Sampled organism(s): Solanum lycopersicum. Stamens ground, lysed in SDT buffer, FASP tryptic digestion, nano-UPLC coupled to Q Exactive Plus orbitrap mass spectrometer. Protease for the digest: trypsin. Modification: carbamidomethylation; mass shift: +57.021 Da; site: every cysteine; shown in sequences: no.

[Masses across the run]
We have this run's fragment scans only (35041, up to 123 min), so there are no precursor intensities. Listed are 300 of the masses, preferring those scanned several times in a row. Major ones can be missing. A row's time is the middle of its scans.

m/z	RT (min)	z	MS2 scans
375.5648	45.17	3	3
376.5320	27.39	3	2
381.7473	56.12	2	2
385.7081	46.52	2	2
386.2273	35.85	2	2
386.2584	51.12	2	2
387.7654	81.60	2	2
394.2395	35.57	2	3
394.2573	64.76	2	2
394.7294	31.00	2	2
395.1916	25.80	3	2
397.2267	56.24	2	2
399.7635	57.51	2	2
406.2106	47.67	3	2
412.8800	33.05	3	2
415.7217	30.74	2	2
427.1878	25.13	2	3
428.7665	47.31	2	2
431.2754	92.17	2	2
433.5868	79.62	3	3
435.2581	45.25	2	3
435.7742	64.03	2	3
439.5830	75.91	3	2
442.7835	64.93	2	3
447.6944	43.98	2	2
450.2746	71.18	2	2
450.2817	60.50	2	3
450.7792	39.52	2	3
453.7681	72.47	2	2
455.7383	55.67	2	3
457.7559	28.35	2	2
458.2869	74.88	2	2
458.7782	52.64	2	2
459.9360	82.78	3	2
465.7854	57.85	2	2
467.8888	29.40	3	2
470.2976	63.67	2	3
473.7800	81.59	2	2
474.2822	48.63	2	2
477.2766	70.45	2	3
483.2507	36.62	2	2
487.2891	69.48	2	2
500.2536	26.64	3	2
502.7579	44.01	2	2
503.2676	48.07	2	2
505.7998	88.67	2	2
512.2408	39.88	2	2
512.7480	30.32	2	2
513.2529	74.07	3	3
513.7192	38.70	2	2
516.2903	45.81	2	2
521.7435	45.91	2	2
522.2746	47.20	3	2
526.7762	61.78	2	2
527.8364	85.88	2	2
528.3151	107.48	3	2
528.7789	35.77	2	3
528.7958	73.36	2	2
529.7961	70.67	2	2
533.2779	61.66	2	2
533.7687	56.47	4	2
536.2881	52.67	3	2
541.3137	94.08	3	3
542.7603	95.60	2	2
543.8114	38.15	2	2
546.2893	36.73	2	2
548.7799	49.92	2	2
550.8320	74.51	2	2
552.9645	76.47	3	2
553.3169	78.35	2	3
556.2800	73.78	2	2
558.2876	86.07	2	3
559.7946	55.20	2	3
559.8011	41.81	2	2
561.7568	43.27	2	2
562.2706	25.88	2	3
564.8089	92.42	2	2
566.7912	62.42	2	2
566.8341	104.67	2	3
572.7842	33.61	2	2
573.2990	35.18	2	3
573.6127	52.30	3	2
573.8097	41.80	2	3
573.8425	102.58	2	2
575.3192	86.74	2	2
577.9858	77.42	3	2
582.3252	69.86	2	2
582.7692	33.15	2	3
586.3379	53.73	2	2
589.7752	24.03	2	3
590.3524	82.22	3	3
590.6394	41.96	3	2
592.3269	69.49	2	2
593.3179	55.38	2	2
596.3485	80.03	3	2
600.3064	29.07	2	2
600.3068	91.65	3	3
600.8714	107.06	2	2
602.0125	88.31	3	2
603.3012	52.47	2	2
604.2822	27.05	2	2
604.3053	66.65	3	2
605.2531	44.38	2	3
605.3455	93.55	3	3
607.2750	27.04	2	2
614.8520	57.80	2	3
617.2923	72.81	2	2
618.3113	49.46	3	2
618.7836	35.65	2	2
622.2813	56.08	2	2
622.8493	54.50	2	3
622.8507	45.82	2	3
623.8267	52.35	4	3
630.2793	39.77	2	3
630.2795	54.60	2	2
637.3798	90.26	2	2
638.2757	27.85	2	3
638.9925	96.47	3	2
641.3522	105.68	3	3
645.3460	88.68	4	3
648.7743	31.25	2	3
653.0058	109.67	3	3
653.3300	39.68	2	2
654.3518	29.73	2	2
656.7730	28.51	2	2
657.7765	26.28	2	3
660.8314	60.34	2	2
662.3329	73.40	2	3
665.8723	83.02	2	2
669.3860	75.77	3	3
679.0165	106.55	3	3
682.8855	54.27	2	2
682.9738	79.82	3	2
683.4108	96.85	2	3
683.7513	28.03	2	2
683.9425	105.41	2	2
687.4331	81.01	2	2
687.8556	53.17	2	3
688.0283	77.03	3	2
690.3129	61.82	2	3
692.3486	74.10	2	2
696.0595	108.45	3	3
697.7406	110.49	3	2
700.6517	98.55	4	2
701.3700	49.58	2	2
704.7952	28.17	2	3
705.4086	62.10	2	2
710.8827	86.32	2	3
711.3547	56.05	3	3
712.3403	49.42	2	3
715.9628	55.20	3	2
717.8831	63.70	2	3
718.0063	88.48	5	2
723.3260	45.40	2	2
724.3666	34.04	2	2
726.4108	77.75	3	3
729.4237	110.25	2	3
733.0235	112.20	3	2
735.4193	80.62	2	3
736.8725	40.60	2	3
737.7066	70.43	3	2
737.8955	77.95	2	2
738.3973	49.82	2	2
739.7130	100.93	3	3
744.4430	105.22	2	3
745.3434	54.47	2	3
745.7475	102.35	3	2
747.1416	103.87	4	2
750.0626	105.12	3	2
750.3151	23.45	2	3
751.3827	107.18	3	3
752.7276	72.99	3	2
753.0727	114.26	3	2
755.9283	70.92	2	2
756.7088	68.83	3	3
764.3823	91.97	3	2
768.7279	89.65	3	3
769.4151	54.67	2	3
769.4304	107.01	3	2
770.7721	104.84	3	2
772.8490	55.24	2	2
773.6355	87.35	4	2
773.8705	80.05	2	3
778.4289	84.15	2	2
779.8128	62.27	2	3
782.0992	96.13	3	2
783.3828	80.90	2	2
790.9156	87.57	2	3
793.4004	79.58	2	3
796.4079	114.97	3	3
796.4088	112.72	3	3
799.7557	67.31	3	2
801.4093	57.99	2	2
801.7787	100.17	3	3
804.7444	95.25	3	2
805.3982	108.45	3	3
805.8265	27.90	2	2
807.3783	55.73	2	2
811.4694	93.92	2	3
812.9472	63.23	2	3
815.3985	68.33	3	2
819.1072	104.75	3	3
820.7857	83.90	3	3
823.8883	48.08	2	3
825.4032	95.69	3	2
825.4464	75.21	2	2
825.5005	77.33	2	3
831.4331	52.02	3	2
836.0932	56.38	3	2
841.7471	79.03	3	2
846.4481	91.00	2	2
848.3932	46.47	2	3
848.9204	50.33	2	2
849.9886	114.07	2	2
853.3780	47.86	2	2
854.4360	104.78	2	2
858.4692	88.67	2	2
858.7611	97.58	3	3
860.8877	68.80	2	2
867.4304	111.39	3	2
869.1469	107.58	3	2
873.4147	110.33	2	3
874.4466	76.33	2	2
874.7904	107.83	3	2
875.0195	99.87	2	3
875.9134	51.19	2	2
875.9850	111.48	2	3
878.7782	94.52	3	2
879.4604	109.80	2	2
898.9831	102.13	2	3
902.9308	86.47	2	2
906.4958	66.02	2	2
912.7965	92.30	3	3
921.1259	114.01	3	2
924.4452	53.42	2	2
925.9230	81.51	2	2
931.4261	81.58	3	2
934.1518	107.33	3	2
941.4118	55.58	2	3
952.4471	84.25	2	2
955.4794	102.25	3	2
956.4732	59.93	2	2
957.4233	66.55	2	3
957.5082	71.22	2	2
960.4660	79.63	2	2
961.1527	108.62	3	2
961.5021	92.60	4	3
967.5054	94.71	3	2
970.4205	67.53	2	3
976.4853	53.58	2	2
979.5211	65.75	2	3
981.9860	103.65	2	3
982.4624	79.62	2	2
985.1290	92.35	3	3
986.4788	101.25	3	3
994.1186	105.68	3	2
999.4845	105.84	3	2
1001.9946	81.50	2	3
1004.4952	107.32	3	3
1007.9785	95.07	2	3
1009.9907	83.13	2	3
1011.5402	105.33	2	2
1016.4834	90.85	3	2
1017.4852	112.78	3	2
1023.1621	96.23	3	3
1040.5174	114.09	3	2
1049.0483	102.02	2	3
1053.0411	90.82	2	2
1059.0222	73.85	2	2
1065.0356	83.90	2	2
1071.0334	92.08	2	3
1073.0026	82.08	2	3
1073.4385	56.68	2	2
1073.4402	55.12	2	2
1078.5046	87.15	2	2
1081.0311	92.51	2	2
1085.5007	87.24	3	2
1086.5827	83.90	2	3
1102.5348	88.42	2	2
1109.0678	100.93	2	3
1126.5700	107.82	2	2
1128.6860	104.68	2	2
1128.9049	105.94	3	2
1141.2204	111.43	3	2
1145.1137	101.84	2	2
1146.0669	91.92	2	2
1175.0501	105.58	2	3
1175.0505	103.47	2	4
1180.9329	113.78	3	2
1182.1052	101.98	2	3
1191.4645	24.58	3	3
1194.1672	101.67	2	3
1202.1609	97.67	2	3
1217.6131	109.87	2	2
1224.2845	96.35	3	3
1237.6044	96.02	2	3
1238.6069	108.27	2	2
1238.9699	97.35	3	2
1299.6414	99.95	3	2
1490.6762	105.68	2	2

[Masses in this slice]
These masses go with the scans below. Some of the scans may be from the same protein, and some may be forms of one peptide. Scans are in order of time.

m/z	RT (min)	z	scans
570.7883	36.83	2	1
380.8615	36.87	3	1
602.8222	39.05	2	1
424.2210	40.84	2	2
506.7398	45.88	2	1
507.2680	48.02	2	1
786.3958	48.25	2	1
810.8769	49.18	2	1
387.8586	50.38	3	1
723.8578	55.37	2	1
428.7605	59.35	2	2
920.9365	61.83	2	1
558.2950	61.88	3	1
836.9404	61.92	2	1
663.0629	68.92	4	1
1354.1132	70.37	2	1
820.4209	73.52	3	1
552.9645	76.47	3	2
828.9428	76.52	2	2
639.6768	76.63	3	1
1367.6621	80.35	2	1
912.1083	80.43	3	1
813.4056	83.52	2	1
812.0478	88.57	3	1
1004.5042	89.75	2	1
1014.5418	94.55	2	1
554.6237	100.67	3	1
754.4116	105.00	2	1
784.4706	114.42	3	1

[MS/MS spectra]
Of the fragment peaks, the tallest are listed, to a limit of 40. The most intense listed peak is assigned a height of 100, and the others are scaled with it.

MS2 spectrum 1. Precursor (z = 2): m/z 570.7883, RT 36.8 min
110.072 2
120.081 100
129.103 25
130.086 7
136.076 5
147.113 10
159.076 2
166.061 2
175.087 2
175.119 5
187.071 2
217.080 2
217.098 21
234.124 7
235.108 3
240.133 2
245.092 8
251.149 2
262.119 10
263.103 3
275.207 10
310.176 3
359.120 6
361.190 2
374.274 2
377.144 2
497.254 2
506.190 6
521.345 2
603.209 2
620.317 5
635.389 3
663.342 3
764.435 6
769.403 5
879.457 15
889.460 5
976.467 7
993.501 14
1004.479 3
Likeliest peptide: FNDENFVKK (secure)
Source protein: Peptidyl-prolyl cis-trans isomerase (CYP, P21568)
Explained peaks: 147.113 [y1] | 275.207 [y2] | 374.274 [y3] | 521.345 [y4] | 635.389 [y5] | 764.435 [y6] | 879.457 [y7] | 993.501 [y8] | 497.254 [y8^2] | 262.119 [b2] | 377.144 [b3] | 506.190 [b4] | 129.103 [y1-H2O] | 130.086 [y1-NH3] | 245.092 [b2-NH3] | 603.209 [b5-NH3] | 234.124 [a2] | 359.120 [NDE internal] | 361.190 [NFV internal] | 120.081 [imm F]

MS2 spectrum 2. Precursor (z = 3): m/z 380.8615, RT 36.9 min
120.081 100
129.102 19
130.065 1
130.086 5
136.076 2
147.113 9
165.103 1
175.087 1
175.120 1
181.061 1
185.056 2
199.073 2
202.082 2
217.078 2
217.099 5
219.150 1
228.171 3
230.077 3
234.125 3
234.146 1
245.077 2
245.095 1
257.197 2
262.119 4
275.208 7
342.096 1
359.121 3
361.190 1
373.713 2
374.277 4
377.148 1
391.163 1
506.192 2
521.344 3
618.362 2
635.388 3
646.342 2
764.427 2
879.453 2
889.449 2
Same neutral mass as scan 1, in a different charge state and at about the same time. The peaks in common include that scan's b4, y1, y2, y3, y4, y5, y6 and y7.
Likeliest peptide: FNDENFVKK (secure)
Source protein: Peptidyl-prolyl cis-trans isomerase (CYP, P21568)
Explained peaks: 147.113 [y1] | 275.208 [y2] | 374.277 [y3] | 521.344 [y4] | 635.388 [y5] | 764.427 [y6] | 879.453 [y7] | 262.119 [b2] | 377.148 [b3] | 506.192 [b4] | 129.102 [y1-H2O] | 130.086 [y1-NH3] | 257.197 [y2-H2O] | 618.362 [y5-NH3] | 373.713 [y6-H2O^2] | 245.095 [b2-NH3] | 234.125 [a2] | 202.082 [ND-CO internal] | 228.171 [VK internal] | 230.077 [ND internal] | 245.077 [DE internal] | 359.121 [NDE internal] | 361.190 [NFV internal] | 391.163 [ENF internal] | 120.081 [imm F]

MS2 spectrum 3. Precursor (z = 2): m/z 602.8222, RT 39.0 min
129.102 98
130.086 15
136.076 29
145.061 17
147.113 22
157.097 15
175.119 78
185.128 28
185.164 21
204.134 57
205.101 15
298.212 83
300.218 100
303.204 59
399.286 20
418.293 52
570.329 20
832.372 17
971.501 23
Likeliest peptide: no reliable match

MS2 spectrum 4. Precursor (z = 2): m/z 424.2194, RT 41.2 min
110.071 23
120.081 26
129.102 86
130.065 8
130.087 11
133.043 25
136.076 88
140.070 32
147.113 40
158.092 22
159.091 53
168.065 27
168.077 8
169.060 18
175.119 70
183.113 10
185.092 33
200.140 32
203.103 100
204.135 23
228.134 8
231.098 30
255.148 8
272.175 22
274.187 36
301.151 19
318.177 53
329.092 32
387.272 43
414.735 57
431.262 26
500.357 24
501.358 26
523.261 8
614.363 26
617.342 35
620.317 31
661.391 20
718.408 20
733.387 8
Likeliest peptide: TEWLNGK (secure)
Source protein: Peptidyl-prolyl cis-trans isomerase (CYP, P21568)
Explained peaks: 147.113 [y1] | 204.135 [y2] | 318.177 [y3] | 431.262 [y4] | 617.342 [y5] | 231.098 [b2] | 129.102 [y1-H2O] | 130.087 [y1-NH3] | 301.151 [y3-NH3] | 203.103 [a2] | 159.091 [imm W]

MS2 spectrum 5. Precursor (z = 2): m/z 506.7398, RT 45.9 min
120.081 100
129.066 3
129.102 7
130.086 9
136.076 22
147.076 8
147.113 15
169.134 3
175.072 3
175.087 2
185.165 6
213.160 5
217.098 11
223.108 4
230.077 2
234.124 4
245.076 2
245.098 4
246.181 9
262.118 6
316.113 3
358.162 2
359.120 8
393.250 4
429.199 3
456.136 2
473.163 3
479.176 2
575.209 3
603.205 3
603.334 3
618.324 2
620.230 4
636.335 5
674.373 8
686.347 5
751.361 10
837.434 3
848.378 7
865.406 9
Relative to scan 1, the neutral mass is about 128.10 Da lighter. Shared peaks include that scan's b2 and y1. Shifted by that mass: that scan's y3 to 246.181 (y2 here), y4 to 393.250 (y3 here), y6 to 636.335 (y5 here), y7 to 751.361 (y6 here), y8 to 865.406 (y7 here).
Likeliest peptide: FNDENFVK (secure)
Source protein: Peptidyl-prolyl cis-trans isomerase (CYP, P21568)
Explained peaks: 147.113 [y1] | 246.181 [y2] | 393.250 [y3] | 636.335 [y5] | 751.361 [y6] | 865.406 [y7] | 262.118 [b2] | 620.230 [b5] | 129.102 [y1-H2O] | 130.086 [y1-NH3] | 618.324 [y5-H2O] | 848.378 [y7-NH3] | 603.205 [b5-NH3] | 234.124 [a2] | 230.077 [ND internal] | 245.076 [DE internal] | 359.120 [NDE internal] | 473.163 [NDEN internal] | 120.081 [imm F]

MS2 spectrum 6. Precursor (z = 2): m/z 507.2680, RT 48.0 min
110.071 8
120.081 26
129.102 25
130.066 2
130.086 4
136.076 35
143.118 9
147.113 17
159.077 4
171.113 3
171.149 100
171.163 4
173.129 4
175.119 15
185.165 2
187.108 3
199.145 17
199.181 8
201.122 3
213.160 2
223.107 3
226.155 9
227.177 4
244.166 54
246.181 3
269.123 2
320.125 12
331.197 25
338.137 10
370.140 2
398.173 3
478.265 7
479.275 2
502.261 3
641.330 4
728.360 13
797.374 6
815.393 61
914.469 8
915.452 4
Likeliest peptide: VVSSYFSPK (secure)
Source protein: Indole-3-acetic acid-amido synthetase GH3.6 (GH3-17, A0A3Q7HC23)
Explained peaks: 147.113 [y1] | 244.166 [y2] | 331.197 [y3] | 478.265 [y4] | 641.330 [y5] | 728.360 [y6] | 815.393 [y7] | 914.469 [y8] | 199.145 [b2] | 129.102 [y1-H2O] | 130.086 [y1-NH3] | 226.155 [y2-H2O] | 797.374 [y7-H2O] | 171.149 [a2] | 187.108 [VS internal] | 320.125 [SSY-H2O internal] | 338.137 [SSY internal] | 398.173 [SYF internal] | 120.081 [imm F] | 136.076 [imm Y]

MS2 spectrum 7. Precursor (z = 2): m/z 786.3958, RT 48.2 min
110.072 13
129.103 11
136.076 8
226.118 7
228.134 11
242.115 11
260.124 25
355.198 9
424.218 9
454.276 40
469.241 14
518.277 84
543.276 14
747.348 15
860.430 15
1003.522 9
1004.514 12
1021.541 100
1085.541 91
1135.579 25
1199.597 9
Likeliest peptide: TGTLNPQINDPM(ox)VR (probable)
Source protein: Indole-3-acetic acid-amido synthetase GH3.6 (GH3-17, A0A3Q7HC23)
Explained peaks: 518.277 [y4] | 747.348 [y6] | 860.430 [y7] | 1085.541 [y9] | 543.276 [y9^2] | 1199.597 [y10] | 260.124 [b3] | 454.276 [y4-CH4SO] | 1021.541 [y9-CH4SO] | 242.115 [b3-H2O] | 355.198 [b4-H2O] | 469.241 [b5-H2O] | 226.118 [PQ internal] | 228.134 [LN internal]

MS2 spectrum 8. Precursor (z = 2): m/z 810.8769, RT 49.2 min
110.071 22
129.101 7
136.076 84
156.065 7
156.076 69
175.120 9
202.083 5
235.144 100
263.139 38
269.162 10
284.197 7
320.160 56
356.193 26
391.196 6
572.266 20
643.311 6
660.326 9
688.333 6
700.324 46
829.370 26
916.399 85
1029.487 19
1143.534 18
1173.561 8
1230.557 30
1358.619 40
Likeliest peptide: unassigned

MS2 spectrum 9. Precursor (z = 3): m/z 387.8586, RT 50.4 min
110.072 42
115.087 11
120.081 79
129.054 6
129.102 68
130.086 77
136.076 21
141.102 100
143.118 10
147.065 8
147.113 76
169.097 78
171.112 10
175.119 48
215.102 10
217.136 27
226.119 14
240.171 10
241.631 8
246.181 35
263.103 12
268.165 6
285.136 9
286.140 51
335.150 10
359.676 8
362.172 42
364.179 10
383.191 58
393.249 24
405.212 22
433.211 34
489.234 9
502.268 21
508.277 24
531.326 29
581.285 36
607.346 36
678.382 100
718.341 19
Likeliest peptide: APQFHFVCR (secure)
Source protein: Indole-3-acetic acid-amido synthetase GH3.6 (GH3-17, A0A3Q7HC23)
Explained peaks: 175.119 [y1] | 335.150 [y2] | 718.341 [y5] | 359.676 [y5^2] | 433.211 [y6^2] | 364.179 [y8^3] | 169.097 [b2] | 581.285 [b5] | 405.212 [b7-H2O^2] | 141.102 [a2] | 110.072 [imm H] | 120.081 [imm F]

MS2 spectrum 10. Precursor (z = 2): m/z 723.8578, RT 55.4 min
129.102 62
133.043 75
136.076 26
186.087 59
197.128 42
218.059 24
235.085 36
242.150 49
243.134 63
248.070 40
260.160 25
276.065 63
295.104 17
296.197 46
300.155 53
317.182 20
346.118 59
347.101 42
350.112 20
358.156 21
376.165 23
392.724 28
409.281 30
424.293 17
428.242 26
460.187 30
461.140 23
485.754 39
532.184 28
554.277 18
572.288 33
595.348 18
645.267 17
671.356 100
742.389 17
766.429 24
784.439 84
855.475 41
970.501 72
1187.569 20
Likeliest peptide: CSKPVVIADCGQL (secure)
Source protein: Peptidyl-prolyl cis-trans isomerase (CYP, P21568)
Explained peaks: 260.160 [y2] | 317.182 [y3] | 248.070 [b2] | 376.165 [b3] | 572.288 [b5] | 671.356 [b6] | 784.439 [b7] | 392.724 [b7^2] | 855.475 [b8] | 428.242 [b8^2] | 970.501 [b9] | 485.754 [b9^2] | 242.150 [y2-H2O] | 243.134 [y2-NH3] | 300.155 [y3-NH3] | 460.187 [y4-NH3] | 645.267 [y6-H2O] | 358.156 [b3-H2O] | 554.277 [b5-H2O] | 766.429 [b7-H2O] | 133.043 [a1] | 186.087 [GQ internal] | 197.128 [PV internal] | 218.059 [CG internal] | 276.065 [DC internal] | 296.197 [PVV internal] | 346.118 [CGQ internal] | 347.101 [ADC internal] | 409.281 [PVVI internal] | 424.293 [KPVV internal] | 595.348 [PVVIAD internal]

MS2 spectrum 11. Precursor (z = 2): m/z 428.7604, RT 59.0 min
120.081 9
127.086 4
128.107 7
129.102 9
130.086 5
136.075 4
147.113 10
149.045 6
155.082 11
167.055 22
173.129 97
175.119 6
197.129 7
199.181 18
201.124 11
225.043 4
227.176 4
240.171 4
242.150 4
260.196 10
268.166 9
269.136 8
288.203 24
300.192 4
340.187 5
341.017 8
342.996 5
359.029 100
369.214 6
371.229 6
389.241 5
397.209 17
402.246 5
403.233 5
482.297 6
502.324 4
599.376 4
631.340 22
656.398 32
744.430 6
Likeliest peptide: SIGPLEIK (secure)
Source protein: Indole-3-acetic acid-amido synthetase GH3.6 (GH3-17, A0A3Q7HC23)
Explained peaks: 147.113 [y1] | 260.196 [y2] | 389.241 [y3] | 502.324 [y4] | 599.376 [y5] | 300.192 [y5^2] | 656.398 [y6] | 201.124 [b2] | 129.102 [y1-H2O] | 130.086 [y1-NH3] | 371.229 [y3-H2O] | 173.129 [a2] | 268.166 [IGP internal] | 340.187 [PLE internal] | 397.209 [GPLE internal]

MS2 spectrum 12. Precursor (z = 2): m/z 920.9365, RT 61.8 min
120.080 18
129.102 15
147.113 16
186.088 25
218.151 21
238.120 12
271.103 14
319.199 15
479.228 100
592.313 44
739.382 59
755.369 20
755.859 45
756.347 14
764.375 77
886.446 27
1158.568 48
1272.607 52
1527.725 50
Likeliest peptide: ANAGPGTNGSQFFICTAK (secure)
Source protein: Peptidyl-prolyl cis-trans isomerase (CYP, P21568)
Explained peaks: 147.113 [y1] | 218.151 [y2] | 319.199 [y3] | 479.228 [y4] | 592.313 [y5] | 739.382 [y6] | 886.446 [y7] | 1158.568 [y10] | 1272.607 [y11] | 1527.725 [y14] | 764.375 [y14^2] | 186.088 [b2] | 129.102 [y1-H2O] | 755.369 [y14-H2O^2] | 755.859 [y14-NH3^2] | 120.080 [imm F]

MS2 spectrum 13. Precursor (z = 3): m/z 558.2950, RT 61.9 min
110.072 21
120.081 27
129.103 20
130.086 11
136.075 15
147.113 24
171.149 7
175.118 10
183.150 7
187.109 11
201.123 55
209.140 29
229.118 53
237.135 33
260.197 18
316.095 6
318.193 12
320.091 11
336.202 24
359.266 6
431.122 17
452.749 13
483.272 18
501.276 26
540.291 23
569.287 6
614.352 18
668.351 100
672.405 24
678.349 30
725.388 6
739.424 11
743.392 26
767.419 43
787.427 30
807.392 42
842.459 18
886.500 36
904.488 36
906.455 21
Likeliest peptide: HVVFGQVVEGM(ox)DVIK (secure)
Source protein: Peptidyl-prolyl cis-trans isomerase (CYP, P21568)
Explained peaks: 147.113 [y1] | 260.197 [y2] | 359.266 [y3] | 678.349 [y6] | 807.392 [y7] | 906.455 [y8] | 237.135 [b2] | 336.202 [b3] | 483.272 [b4] | 540.291 [b5] | 668.351 [b6] | 767.419 [b7] | 129.103 [y1-H2O] | 130.086 [y1-NH3] | 614.352 [y6-CH4SO] | 743.392 [y7-CH4SO] | 842.459 [y8-CH4SO] | 318.193 [b3-H2O] | 209.140 [a2] | 739.424 [a7] | 201.123 [VE-CO internal] | 229.118 [VE internal] | 320.091 [GM(ox)D internal] | 110.072 [imm H] | 120.081 [imm F]

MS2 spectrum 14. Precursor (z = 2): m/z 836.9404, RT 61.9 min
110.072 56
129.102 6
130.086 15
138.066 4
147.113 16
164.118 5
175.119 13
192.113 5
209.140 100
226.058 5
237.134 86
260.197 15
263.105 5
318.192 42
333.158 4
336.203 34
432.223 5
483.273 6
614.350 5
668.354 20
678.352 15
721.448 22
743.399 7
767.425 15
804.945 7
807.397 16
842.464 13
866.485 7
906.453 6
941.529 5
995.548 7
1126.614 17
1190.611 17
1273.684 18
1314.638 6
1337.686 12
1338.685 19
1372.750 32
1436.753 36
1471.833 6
The same neutral mass as scan 13, in a different charge state and at about the same time. Recurring here: that scan's b4, b6, b7, y1, y2, y6, y7 and y8.
Likeliest peptide: HVVFGQVVEGM(ox)DVIK (secure)
Source protein: Peptidyl-prolyl cis-trans isomerase (CYP, P21568)
Explained peaks: 147.113 [y1] | 260.197 [y2] | 678.352 [y6] | 807.397 [y7] | 906.453 [y8] | 1190.611 [y11] | 1337.686 [y12] | 1436.753 [y13] | 237.134 [b2] | 336.203 [b3] | 483.273 [b4] | 668.354 [b6] | 767.425 [b7] | 866.485 [b8] | 995.548 [b9] | 1314.638 [b12] | 129.102 [y1-H2O] | 130.086 [y1-NH3] | 614.350 [y6-CH4SO] | 743.399 [y7-CH4SO] | 842.464 [y8-CH4SO] | 941.529 [y9-CH4SO] | 1126.614 [y11-CH4SO] | 1273.684 [y12-CH4SO] | 1372.750 [y13-CH4SO] | 318.192 [b3-H2O] | 209.140 [a2] | 804.945 [parent-CH4SO^2] | 333.158 [FGQ internal] | 432.223 [VFGQ internal] | 110.072 [imm H] | 1338.685 [y12+i]

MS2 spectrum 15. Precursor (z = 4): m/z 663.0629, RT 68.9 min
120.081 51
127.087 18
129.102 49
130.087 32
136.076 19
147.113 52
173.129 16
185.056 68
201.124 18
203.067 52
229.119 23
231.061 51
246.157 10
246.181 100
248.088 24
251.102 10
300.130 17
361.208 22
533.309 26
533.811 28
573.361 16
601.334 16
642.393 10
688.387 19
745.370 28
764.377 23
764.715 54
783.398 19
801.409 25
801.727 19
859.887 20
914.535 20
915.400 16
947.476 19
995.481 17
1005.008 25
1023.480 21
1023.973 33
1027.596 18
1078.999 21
Likeliest peptide: DDQGPENSNKYDRDDLVDLVDVK (probable)
Source protein: Indole-3-acetic acid-amido synthetase GH3.6 (GH3-17, A0A3Q7HC23)
Explained peaks: 147.113 [y1] | 246.181 [y2] | 361.208 [y3] | 573.361 [y5] | 688.387 [y6] | 947.476 [y16^2] | 745.370 [y19^3] | 764.377 [y20^3] | 231.061 [b2] | 129.102 [y1-H2O] | 130.087 [y1-NH3] | 203.067 [a2] | 201.124 [DL-CO internal] | 229.119 [DL internal] | 136.076 [imm Y] | 764.715 [y20^3+i]

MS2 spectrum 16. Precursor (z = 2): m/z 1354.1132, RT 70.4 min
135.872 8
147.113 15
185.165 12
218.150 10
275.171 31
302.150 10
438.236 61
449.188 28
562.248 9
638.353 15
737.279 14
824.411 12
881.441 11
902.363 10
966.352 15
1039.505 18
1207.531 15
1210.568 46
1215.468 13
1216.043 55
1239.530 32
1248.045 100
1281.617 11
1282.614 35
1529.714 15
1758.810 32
Likeliest peptide: VIPGFM(ox)CQGGDFTAGNGTGGESIYGAK (secure)
Source protein: Peptidyl-prolyl cis-trans isomerase (CYP, P21568)
Explained peaks: 147.113 [y1] | 218.150 [y2] | 275.171 [y3] | 438.236 [y4] | 638.353 [y6] | 824.411 [y8] | 881.441 [y9] | 1039.505 [y11] | 1210.568 [y13] | 1281.617 [y14] | 1529.714 [y16] | 1758.810 [y19] | 1248.045 [y25^2] | 1216.043 [y25-CH4SO^2] | 1239.530 [y25-NH3^2] | 185.165 [a2] | 302.150 [PGF internal] | 449.188 [PGFM(ox) internal] | 737.279 [PGFM(ox)CQ internal]

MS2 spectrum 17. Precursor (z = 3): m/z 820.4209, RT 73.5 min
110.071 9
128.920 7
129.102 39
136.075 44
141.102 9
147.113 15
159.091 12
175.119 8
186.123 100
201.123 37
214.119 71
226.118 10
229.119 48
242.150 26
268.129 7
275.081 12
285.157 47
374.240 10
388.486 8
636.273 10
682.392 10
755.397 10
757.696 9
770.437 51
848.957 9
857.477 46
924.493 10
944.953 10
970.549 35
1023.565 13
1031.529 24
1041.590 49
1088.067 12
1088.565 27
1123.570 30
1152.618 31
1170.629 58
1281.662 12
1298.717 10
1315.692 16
Likeliest peptide: NVALSIDSDKTYEVELHDAVLK (probable)
Source protein: Indole-3-acetic acid-amido synthetase GH3.6 (GH3-17, A0A3Q7HC23)
Explained peaks: 147.113 [y1] | 682.392 [y6] | 1023.565 [y9] | 1152.618 [y10] | 1315.692 [y11] | 1031.529 [y18^2] | 1088.067 [y19^2] | 1123.570 [y20^2] | 214.119 [b2] | 285.157 [b3] | 129.102 [y1-H2O] | 268.129 [b3-NH3] | 186.123 [a2] | 201.123 [LS internal] | 110.071 [imm H] | 136.075 [imm Y] | 1088.565 [y19^2+i]
Probable co-eluting peptide: EVLQEALSPLGEGAVK/2 at m/z 820.45, with 229.119 [b2] | 374.240 [y4] | 770.437 [y8] | 857.477 [y9] | 1041.590 [y11]

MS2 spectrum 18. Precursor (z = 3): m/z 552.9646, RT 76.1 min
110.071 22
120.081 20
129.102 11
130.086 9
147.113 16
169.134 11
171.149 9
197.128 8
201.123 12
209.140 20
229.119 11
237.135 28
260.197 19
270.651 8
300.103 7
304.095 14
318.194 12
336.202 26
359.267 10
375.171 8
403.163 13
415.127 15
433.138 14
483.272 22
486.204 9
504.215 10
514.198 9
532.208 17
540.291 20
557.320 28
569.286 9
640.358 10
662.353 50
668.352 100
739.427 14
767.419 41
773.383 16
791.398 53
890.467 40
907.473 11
Compared with scan 13, the neutral mass is about 15.99 Da lighter. The peaks in common include scan 13's b3, b4, b5, b6, b7, y1, y2 and y3. Shifted by that mass: that scan's y6 to 662.353, y7 to 791.398, y8 to 890.467.
Likeliest peptide: HVVFGQVVEGMDVIK (secure)
Source protein: Peptidyl-prolyl cis-trans isomerase (CYP, P21568)
Explained peaks: 147.113 [y1] | 260.197 [y2] | 359.267 [y3] | 662.353 [y6] | 791.398 [y7] | 890.467 [y8] | 237.135 [b2] | 336.202 [b3] | 483.272 [b4] | 540.291 [b5] | 270.651 [b5^2] | 668.352 [b6] | 767.419 [b7] | 129.102 [y1-H2O] | 130.086 [y1-NH3] | 773.383 [y7-H2O] | 318.194 [b3-H2O] | 209.140 [a2] | 640.358 [a6] | 739.427 [a7] | 201.123 [VE-CO internal] | 229.119 [VE internal] | 304.095 [GMD internal] | 403.163 [GMDV internal] | 433.138 [EGMD internal] | 110.071 [imm H] | 120.081 [imm F]

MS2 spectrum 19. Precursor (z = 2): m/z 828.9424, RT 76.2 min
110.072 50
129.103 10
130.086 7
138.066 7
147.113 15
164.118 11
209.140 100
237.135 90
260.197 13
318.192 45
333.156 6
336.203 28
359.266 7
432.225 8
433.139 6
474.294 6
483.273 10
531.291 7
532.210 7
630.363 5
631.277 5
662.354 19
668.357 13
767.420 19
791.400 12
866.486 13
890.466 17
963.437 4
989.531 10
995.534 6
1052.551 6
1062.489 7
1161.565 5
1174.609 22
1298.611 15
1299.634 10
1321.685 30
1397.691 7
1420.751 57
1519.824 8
The same neutral mass as scan 18, at another charge and at about the same time. The peaks in common include scan 18's b6, b7, y1, y2, y3, y6, y7 and y8.
Likeliest peptide: HVVFGQVVEGMDVIK (secure)
Source protein: Peptidyl-prolyl cis-trans isomerase (CYP, P21568)
Explained peaks: 147.113 [y1] | 260.197 [y2] | 359.266 [y3] | 474.294 [y4] | 662.354 [y6] | 791.400 [y7] | 890.466 [y8] | 989.531 [y9] | 1174.609 [y11] | 1321.685 [y12] | 1420.751 [y13] | 1519.824 [y14] | 237.135 [b2] | 336.203 [b3] | 483.273 [b4] | 668.357 [b6] | 767.420 [b7] | 866.486 [b8] | 995.534 [b9] | 1052.551 [b10] | 1298.611 [b12] | 1397.691 [b13] | 129.103 [y1-H2O] | 130.086 [y1-NH3] | 318.192 [b3-H2O] | 209.140 [a2] | 333.156 [FGQ internal] | 432.225 [VFGQ internal] | 433.139 [EGMD internal] | 110.072 [imm H]

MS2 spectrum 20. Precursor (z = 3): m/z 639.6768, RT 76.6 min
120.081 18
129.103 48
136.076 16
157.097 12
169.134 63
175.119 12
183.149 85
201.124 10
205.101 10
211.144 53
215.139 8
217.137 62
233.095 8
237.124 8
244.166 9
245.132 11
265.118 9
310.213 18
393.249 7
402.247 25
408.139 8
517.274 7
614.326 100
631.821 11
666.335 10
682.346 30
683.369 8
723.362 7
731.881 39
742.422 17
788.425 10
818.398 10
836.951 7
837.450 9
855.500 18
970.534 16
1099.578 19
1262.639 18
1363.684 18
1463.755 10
Likeliest peptide: IMPIVTYEDLKPDINR (secure)
Source protein: Indole-3-acetic acid-amido synthetase GH3.6 (GH3-17, A0A3Q7HC23)
Explained peaks: 175.119 [y1] | 402.247 [y3] | 517.274 [y4] | 614.326 [y5] | 742.422 [y6] | 855.500 [y7] | 970.534 [y8] | 1099.578 [y9] | 1262.639 [y10] | 631.821 [y10^2] | 1363.684 [y11] | 682.346 [y11^2] | 731.881 [y12^2] | 788.425 [y13^2] | 836.951 [y14^2] | 245.132 [b2] | 723.362 [y12-NH3^2] | 217.137 [a2] | 183.149 [PI-CO internal] | 201.124 [VT internal] | 211.144 [PI internal] | 237.124 [TY-CO internal] | 265.118 [TY internal] | 310.213 [PIV internal] | 408.139 [YED internal] | 136.076 [imm Y] | 837.450 [y14^2+i]

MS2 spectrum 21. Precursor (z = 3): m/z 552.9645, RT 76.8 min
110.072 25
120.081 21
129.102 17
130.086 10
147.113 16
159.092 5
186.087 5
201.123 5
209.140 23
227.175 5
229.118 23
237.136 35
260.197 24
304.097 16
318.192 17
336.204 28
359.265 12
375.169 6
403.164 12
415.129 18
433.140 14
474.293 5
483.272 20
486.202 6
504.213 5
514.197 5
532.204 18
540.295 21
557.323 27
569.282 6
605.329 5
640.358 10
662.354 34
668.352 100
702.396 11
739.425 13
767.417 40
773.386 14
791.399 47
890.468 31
The same precursor as scan 18. The peaks in common include that scan's b6, b7, y1, y2, y3, y6, y7 and y8.
Likeliest peptide: HVVFGQVVEGMDVIK (secure)
Source protein: Peptidyl-prolyl cis-trans isomerase (CYP, P21568)
Explained peaks: 147.113 [y1] | 260.197 [y2] | 359.265 [y3] | 474.293 [y4] | 605.329 [y5] | 662.354 [y6] | 791.399 [y7] | 890.468 [y8] | 237.136 [b2] | 336.204 [b3] | 483.272 [b4] | 540.295 [b5] | 668.352 [b6] | 767.417 [b7] | 129.102 [y1-H2O] | 130.086 [y1-NH3] | 773.386 [y7-H2O] | 318.192 [b3-H2O] | 209.140 [a2] | 640.358 [a6] | 739.425 [a7] | 186.087 [GQ internal] | 201.123 [VE-CO internal] | 229.118 [VE internal] | 304.097 [GMD internal] | 403.164 [GMDV internal] | 433.140 [EGMD internal] | 110.072 [imm H] | 120.081 [imm F]

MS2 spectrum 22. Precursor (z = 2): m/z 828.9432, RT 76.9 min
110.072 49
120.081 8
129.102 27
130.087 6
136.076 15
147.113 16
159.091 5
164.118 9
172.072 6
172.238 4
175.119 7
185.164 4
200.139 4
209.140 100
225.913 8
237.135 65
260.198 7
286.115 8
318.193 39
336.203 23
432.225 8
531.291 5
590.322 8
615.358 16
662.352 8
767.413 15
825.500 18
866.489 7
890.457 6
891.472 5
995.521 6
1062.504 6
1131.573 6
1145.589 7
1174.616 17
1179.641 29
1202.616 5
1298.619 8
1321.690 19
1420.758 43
Same neutral mass as scan 18, at another charge. Shared peaks include scan 18's b2, b3, b7, y1, y2, y6 and y8.
Likeliest peptide: HVVFGQVVEGMDVIK (secure)
Source protein: Peptidyl-prolyl cis-trans isomerase (CYP, P21568)
Explained peaks: 147.113 [y1] | 260.198 [y2] | 662.352 [y6] | 890.457 [y8] | 1174.616 [y11] | 1321.690 [y12] | 1420.758 [y13] | 237.135 [b2] | 336.203 [b3] | 767.413 [b7] | 866.489 [b8] | 995.521 [b9] | 1298.619 [b12] | 129.102 [y1-H2O] | 130.087 [y1-NH3] | 318.193 [b3-H2O] | 209.140 [a2] | 432.225 [VFGQ internal] | 110.072 [imm H] | 120.081 [imm F]

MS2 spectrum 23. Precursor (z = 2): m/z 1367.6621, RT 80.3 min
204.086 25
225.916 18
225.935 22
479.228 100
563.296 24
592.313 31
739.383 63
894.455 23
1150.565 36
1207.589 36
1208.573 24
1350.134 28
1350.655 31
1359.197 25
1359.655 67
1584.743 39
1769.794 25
Relative to scan 12, the neutral mass is about 893.45 Da heavier. Recurring here: scan 12's y4, y5 and y6.
Likeliest peptide: HTGPGILSMANAGPGTNGSQFFICTAK (probable)
Source protein: Peptidyl-prolyl cis-trans isomerase (CYP, P21568)
Explained peaks: 479.228 [y4] | 592.313 [y5] | 739.383 [y6] | 1584.743 [y15] | 563.296 [b6] | 894.455 [b9] | 1150.565 [b12] | 1207.589 [b13] | 1208.573 [b24^2]

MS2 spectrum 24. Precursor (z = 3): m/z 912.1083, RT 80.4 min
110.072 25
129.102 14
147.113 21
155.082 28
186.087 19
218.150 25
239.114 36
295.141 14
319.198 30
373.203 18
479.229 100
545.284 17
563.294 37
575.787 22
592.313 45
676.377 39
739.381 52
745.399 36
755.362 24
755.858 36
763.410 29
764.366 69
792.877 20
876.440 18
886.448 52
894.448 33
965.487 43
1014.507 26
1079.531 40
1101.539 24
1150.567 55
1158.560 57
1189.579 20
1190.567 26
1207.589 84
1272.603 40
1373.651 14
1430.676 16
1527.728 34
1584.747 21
The same neutral mass as scan 23, in a different charge state and at about the same time. The peaks in common include scan 23's b6, b9, b12, b13, y4, y5, y6 and y15.
Likeliest peptide: HTGPGILSMANAGPGTNGSQFFICTAK (secure)
Source protein: Peptidyl-prolyl cis-trans isomerase (CYP, P21568)
Explained peaks: 147.113 [y1] | 218.150 [y2] | 319.198 [y3] | 479.229 [y4] | 592.313 [y5] | 739.381 [y6] | 886.448 [y7] | 1014.507 [y8] | 1101.539 [y9] | 1158.560 [y10] | 1272.603 [y11] | 1373.651 [y12] | 1430.676 [y13] | 1527.728 [y14] | 764.366 [y14^2] | 1584.747 [y15] | 792.877 [y15^2] | 239.114 [b2] | 563.294 [b6] | 676.377 [b7] | 763.410 [b8] | 894.448 [b9] | 965.487 [b10] | 1079.531 [b11] | 1150.567 [b12] | 575.787 [b12^2] | 1207.589 [b13] | 129.102 [y1-H2O] | 755.362 [y14-H2O^2] | 755.858 [y14-NH3^2] | 545.284 [b6-H2O] | 745.399 [b8-H2O] | 373.203 [b8-H2O^2] | 876.440 [b9-H2O] | 1189.579 [b13-H2O] | 1190.567 [b13-NH3] | 155.082 [GP internal] | 186.087 [AN internal] | 110.072 [imm H]

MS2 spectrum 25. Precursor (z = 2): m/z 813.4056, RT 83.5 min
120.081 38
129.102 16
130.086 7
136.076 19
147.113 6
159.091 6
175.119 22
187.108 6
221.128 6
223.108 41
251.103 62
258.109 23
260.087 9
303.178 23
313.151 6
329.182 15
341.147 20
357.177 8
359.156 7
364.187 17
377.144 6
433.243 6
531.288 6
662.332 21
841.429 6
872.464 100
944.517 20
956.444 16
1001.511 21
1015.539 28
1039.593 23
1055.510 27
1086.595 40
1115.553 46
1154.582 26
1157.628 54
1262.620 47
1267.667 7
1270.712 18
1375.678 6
Likeliest peptide: SYIFNEPIMIDAGR (secure)
Source protein: MHD domain-containing protein (LOC101252774, A0A3Q7G7V3)
Explained peaks: 175.119 [y1] | 303.178 [y3] | 531.288 [y5] | 662.332 [y6] | 872.464 [y8] | 1001.511 [y9] | 1115.553 [y10] | 1262.620 [y11] | 251.103 [b2] | 364.187 [b3] | 223.108 [a2] | 341.147 [NEP internal] | 120.081 [imm F] | 136.076 [imm Y]
Probable co-eluting peptide: AADVLAAANTAAEVALR/2 at m/z 813.94, with 258.109 [b3] | 357.177 [b4] | 944.517 [y9] | 1086.595 [y11] | 1157.628 [y12] | 1270.712 [y13]

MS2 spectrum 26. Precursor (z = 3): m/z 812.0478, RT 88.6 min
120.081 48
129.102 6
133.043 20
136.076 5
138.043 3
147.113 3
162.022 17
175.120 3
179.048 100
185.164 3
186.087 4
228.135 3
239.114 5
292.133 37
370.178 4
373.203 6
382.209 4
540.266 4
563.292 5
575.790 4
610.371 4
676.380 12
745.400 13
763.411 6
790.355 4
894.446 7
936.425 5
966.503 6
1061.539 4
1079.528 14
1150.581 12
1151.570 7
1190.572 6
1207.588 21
Compared with scan 24, the neutral mass is about 300.18 Da lighter. Shared peaks include scan 24's b6, b7, b8, b9, b11, b12, b12^2 and b13. Moved by the same mass: scan 24's y4 to 179.048 (y1 here), y5 to 292.133 (y2 here).
Likeliest peptide: HTGPGILSMANAGPGTNGSQFFIC (probable)
Source protein: Peptidyl-prolyl cis-trans isomerase (CYP, P21568)
Explained peaks: 179.048 [y1] | 292.133 [y2] | 239.114 [b2] | 563.292 [b6] | 676.380 [b7] | 763.411 [b8] | 382.209 [b8^2] | 894.446 [b9] | 1079.528 [b11] | 540.266 [b11^2] | 1150.581 [b12] | 575.790 [b12^2] | 1207.588 [b13] | 745.400 [b8-H2O] | 373.203 [b8-H2O^2] | 1190.572 [b13-NH3] | 186.087 [AN internal] | 120.081 [imm F] | 133.043 [imm C(cam)]

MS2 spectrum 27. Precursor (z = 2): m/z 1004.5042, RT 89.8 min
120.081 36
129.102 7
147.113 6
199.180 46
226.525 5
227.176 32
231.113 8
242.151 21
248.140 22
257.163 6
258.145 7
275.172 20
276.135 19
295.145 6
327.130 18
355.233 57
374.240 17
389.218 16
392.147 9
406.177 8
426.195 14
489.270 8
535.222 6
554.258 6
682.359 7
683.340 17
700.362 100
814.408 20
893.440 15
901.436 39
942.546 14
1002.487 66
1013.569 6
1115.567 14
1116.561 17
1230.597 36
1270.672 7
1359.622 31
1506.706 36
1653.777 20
Likeliest peptide: LLQFFEDITSNPNDVQK (secure)
Source protein: Indole-3-acetic acid-amido synthetase GH3.6 (GH3-17, A0A3Q7HC23)
Explained peaks: 147.113 [y1] | 275.172 [y2] | 374.240 [y3] | 489.270 [y4] | 700.362 [y6] | 814.408 [y7] | 901.436 [y8] | 1002.487 [y9] | 1115.567 [y10] | 1230.597 [y11] | 1506.706 [y13] | 1653.777 [y14] | 227.176 [b2] | 355.233 [b3] | 893.440 [b7] | 129.102 [y1-H2O] | 257.163 [y2-H2O] | 258.145 [y2-NH3] | 682.359 [y6-H2O] | 683.340 [y6-NH3] | 199.180 [a2] | 242.151 [LQ internal] | 248.140 [QF-CO internal] | 276.135 [QF internal] | 295.145 [FF internal] | 327.130 [PND internal] | 389.218 [LQF internal] | 392.147 [FED internal] | 426.195 [PNDV internal] | 554.258 [PNDVQ internal] | 120.081 [imm F]

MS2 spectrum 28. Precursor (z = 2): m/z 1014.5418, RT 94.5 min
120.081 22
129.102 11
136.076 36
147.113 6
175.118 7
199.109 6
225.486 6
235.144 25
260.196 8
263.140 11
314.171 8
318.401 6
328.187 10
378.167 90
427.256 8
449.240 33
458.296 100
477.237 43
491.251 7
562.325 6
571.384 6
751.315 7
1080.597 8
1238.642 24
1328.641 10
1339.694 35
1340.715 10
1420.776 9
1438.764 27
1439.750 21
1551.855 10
Likeliest peptide: YVDVIVTGTMSQYIPTLK (secure)
Source protein: Indole-3-acetic acid-amido synthetase GH3.6 (GH3-17, A0A3Q7HC23)
Explained peaks: 147.113 [y1] | 260.196 [y2] | 458.296 [y4] | 571.384 [y5] | 1080.597 [y9] | 1238.642 [y11] | 1339.694 [y12] | 1438.764 [y13] | 1551.855 [y14] | 263.140 [b2] | 378.167 [b3] | 477.237 [b4] | 129.102 [y1-H2O] | 1420.776 [y13-H2O] | 235.144 [a2] | 449.240 [a4] | 199.109 [PT internal] | 314.171 [VDV internal] | 328.187 [DVI internal] | 427.256 [VDVI internal] | 136.076 [imm Y]

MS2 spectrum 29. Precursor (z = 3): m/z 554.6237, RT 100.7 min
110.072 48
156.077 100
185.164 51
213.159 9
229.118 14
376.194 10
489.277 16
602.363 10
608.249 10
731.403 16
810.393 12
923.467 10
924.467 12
Likeliest peptide: CVNYAPIIELLNSR (probable)
Source protein: Indole-3-acetic acid-amido synthetase GH3.6 (GH3-17, A0A3Q7HC23)
Explained peaks: 376.194 [y3] | 489.277 [y4] | 602.363 [y5] | 731.403 [y6] | 608.249 [b5]

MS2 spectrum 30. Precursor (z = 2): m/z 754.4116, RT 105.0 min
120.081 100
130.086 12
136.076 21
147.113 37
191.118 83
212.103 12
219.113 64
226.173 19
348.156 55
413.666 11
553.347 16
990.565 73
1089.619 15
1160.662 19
Likeliest peptide: AFEAVDQFLQLVK (probable)
Source protein: Protein kinase domain-containing protein (LOC101266824, A0A3Q7GMI2)
Explained peaks: 147.113 [y1] | 990.565 [y8] | 1089.619 [y9] | 1160.662 [y10] | 219.113 [b2] | 348.156 [b3] | 130.086 [y1-NH3] | 191.118 [a2] | 120.081 [imm F]

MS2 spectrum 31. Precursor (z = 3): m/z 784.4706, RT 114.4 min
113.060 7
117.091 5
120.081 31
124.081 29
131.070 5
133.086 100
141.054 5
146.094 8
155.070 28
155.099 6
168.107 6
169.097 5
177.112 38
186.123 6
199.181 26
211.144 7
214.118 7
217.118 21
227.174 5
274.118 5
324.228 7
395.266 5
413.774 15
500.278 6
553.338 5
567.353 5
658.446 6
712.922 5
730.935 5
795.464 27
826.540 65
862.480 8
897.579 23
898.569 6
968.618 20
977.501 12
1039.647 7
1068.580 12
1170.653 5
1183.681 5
Likeliest peptide: LLPLLASALEFGSAAAPALTALLK (probable)
Source protein: Protein kinase domain-containing protein (LOC101266824, A0A3Q7GMI2)
Explained peaks: 658.446 [y6] | 826.540 [y8] | 413.774 [y8^2] | 897.579 [y9] | 968.618 [y10] | 1039.647 [y11] | 227.174 [b2] | 324.228 [b3] | 199.181 [a2] | 214.118 [AAA internal] | 395.266 [PLLA internal] | 553.338 [PLLASA internal] | 567.353 [PALTAL internal] | 120.081 [imm F]

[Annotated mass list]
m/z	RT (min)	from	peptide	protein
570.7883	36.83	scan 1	FNDENFVKK	CYP
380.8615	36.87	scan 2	FNDENFVKK	CYP
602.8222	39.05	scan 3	no label	-
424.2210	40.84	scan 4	TEWLNGK	CYP
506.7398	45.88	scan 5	FNDENFVK	CYP
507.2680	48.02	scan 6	VVSSYFSPK	GH3-17
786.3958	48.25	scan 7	TGTLNPQINDPM(ox)VR	GH3-17
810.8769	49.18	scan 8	no label	-
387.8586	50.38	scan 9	APQFHFVCR	GH3-17
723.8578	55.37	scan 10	CSKPVVIADCGQL	CYP
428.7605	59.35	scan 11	SIGPLEIK	GH3-17
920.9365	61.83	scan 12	ANAGPGTNGSQFFICTAK	CYP
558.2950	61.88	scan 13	HVVFGQVVEGM(ox)DVIK	CYP
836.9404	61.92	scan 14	HVVFGQVVEGM(ox)DVIK	CYP
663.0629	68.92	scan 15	DDQGPENSNKYDRDDLVDLVDVK	GH3-17
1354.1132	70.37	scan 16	VIPGFM(ox)CQGGDFTAGNGTGGESIYGAK	CYP
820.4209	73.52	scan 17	NVALSIDSDKTYEVELHDAVLK	GH3-17
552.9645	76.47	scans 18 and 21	HVVFGQVVEGMDVIK	CYP
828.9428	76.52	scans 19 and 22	HVVFGQVVEGMDVIK	CYP
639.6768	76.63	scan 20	IMPIVTYEDLKPDINR	GH3-17
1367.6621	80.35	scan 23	HTGPGILSMANAGPGTNGSQFFICTAK	CYP
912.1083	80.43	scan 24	HTGPGILSMANAGPGTNGSQFFICTAK	CYP
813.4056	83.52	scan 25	SYIFNEPIMIDAGR	MHD domain-containing protein (A0A3Q7G7V3)
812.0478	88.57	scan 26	HTGPGILSMANAGPGTNGSQFFIC	CYP
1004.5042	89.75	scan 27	LLQFFEDITSNPNDVQK	GH3-17
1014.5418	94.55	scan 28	YVDVIVTGTMSQYIPTLK	GH3-17
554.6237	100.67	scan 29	CVNYAPIIELLNSR	GH3-17
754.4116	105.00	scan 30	AFEAVDQFLQLVK	Protein kinase domain-containing protein (A0A3Q7GMI2)
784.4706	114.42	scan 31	LLPLLASALEFGSAAAPALTALLK	Protein kinase domain-containing protein (A0A3Q7GMI2)

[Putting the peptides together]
- Scans 1, 2, 4, 5, 10, 12, 13, 14, 16, 18, 19, 21, 22, 23, 24 and 26: 9 peptides of Peptidyl-prolyl cis-trans isomerase (CYP, P21568). These scans cover residues 63-147 and 159-171 of its 171 residues.
- Scans 6, 7, 9, 11, 15, 17, 20, 27, 28 and 29: 10 peptides of Indole-3-acetic acid-amido synthetase GH3.6 (GH3-17, A0A3Q7HC23). These scans cover residues 19-35, 71-86, 254-267, 306-323, 375-397, 430-438, 440-461, 534-541 and 570-592 of its 606 residues.
- Scans 30 and 31: 2 peptides of Protein kinase domain-containing protein (LOC101266824, A0A3Q7GMI2). These scans cover residues 140-163 and 353-365 of its 629 residues.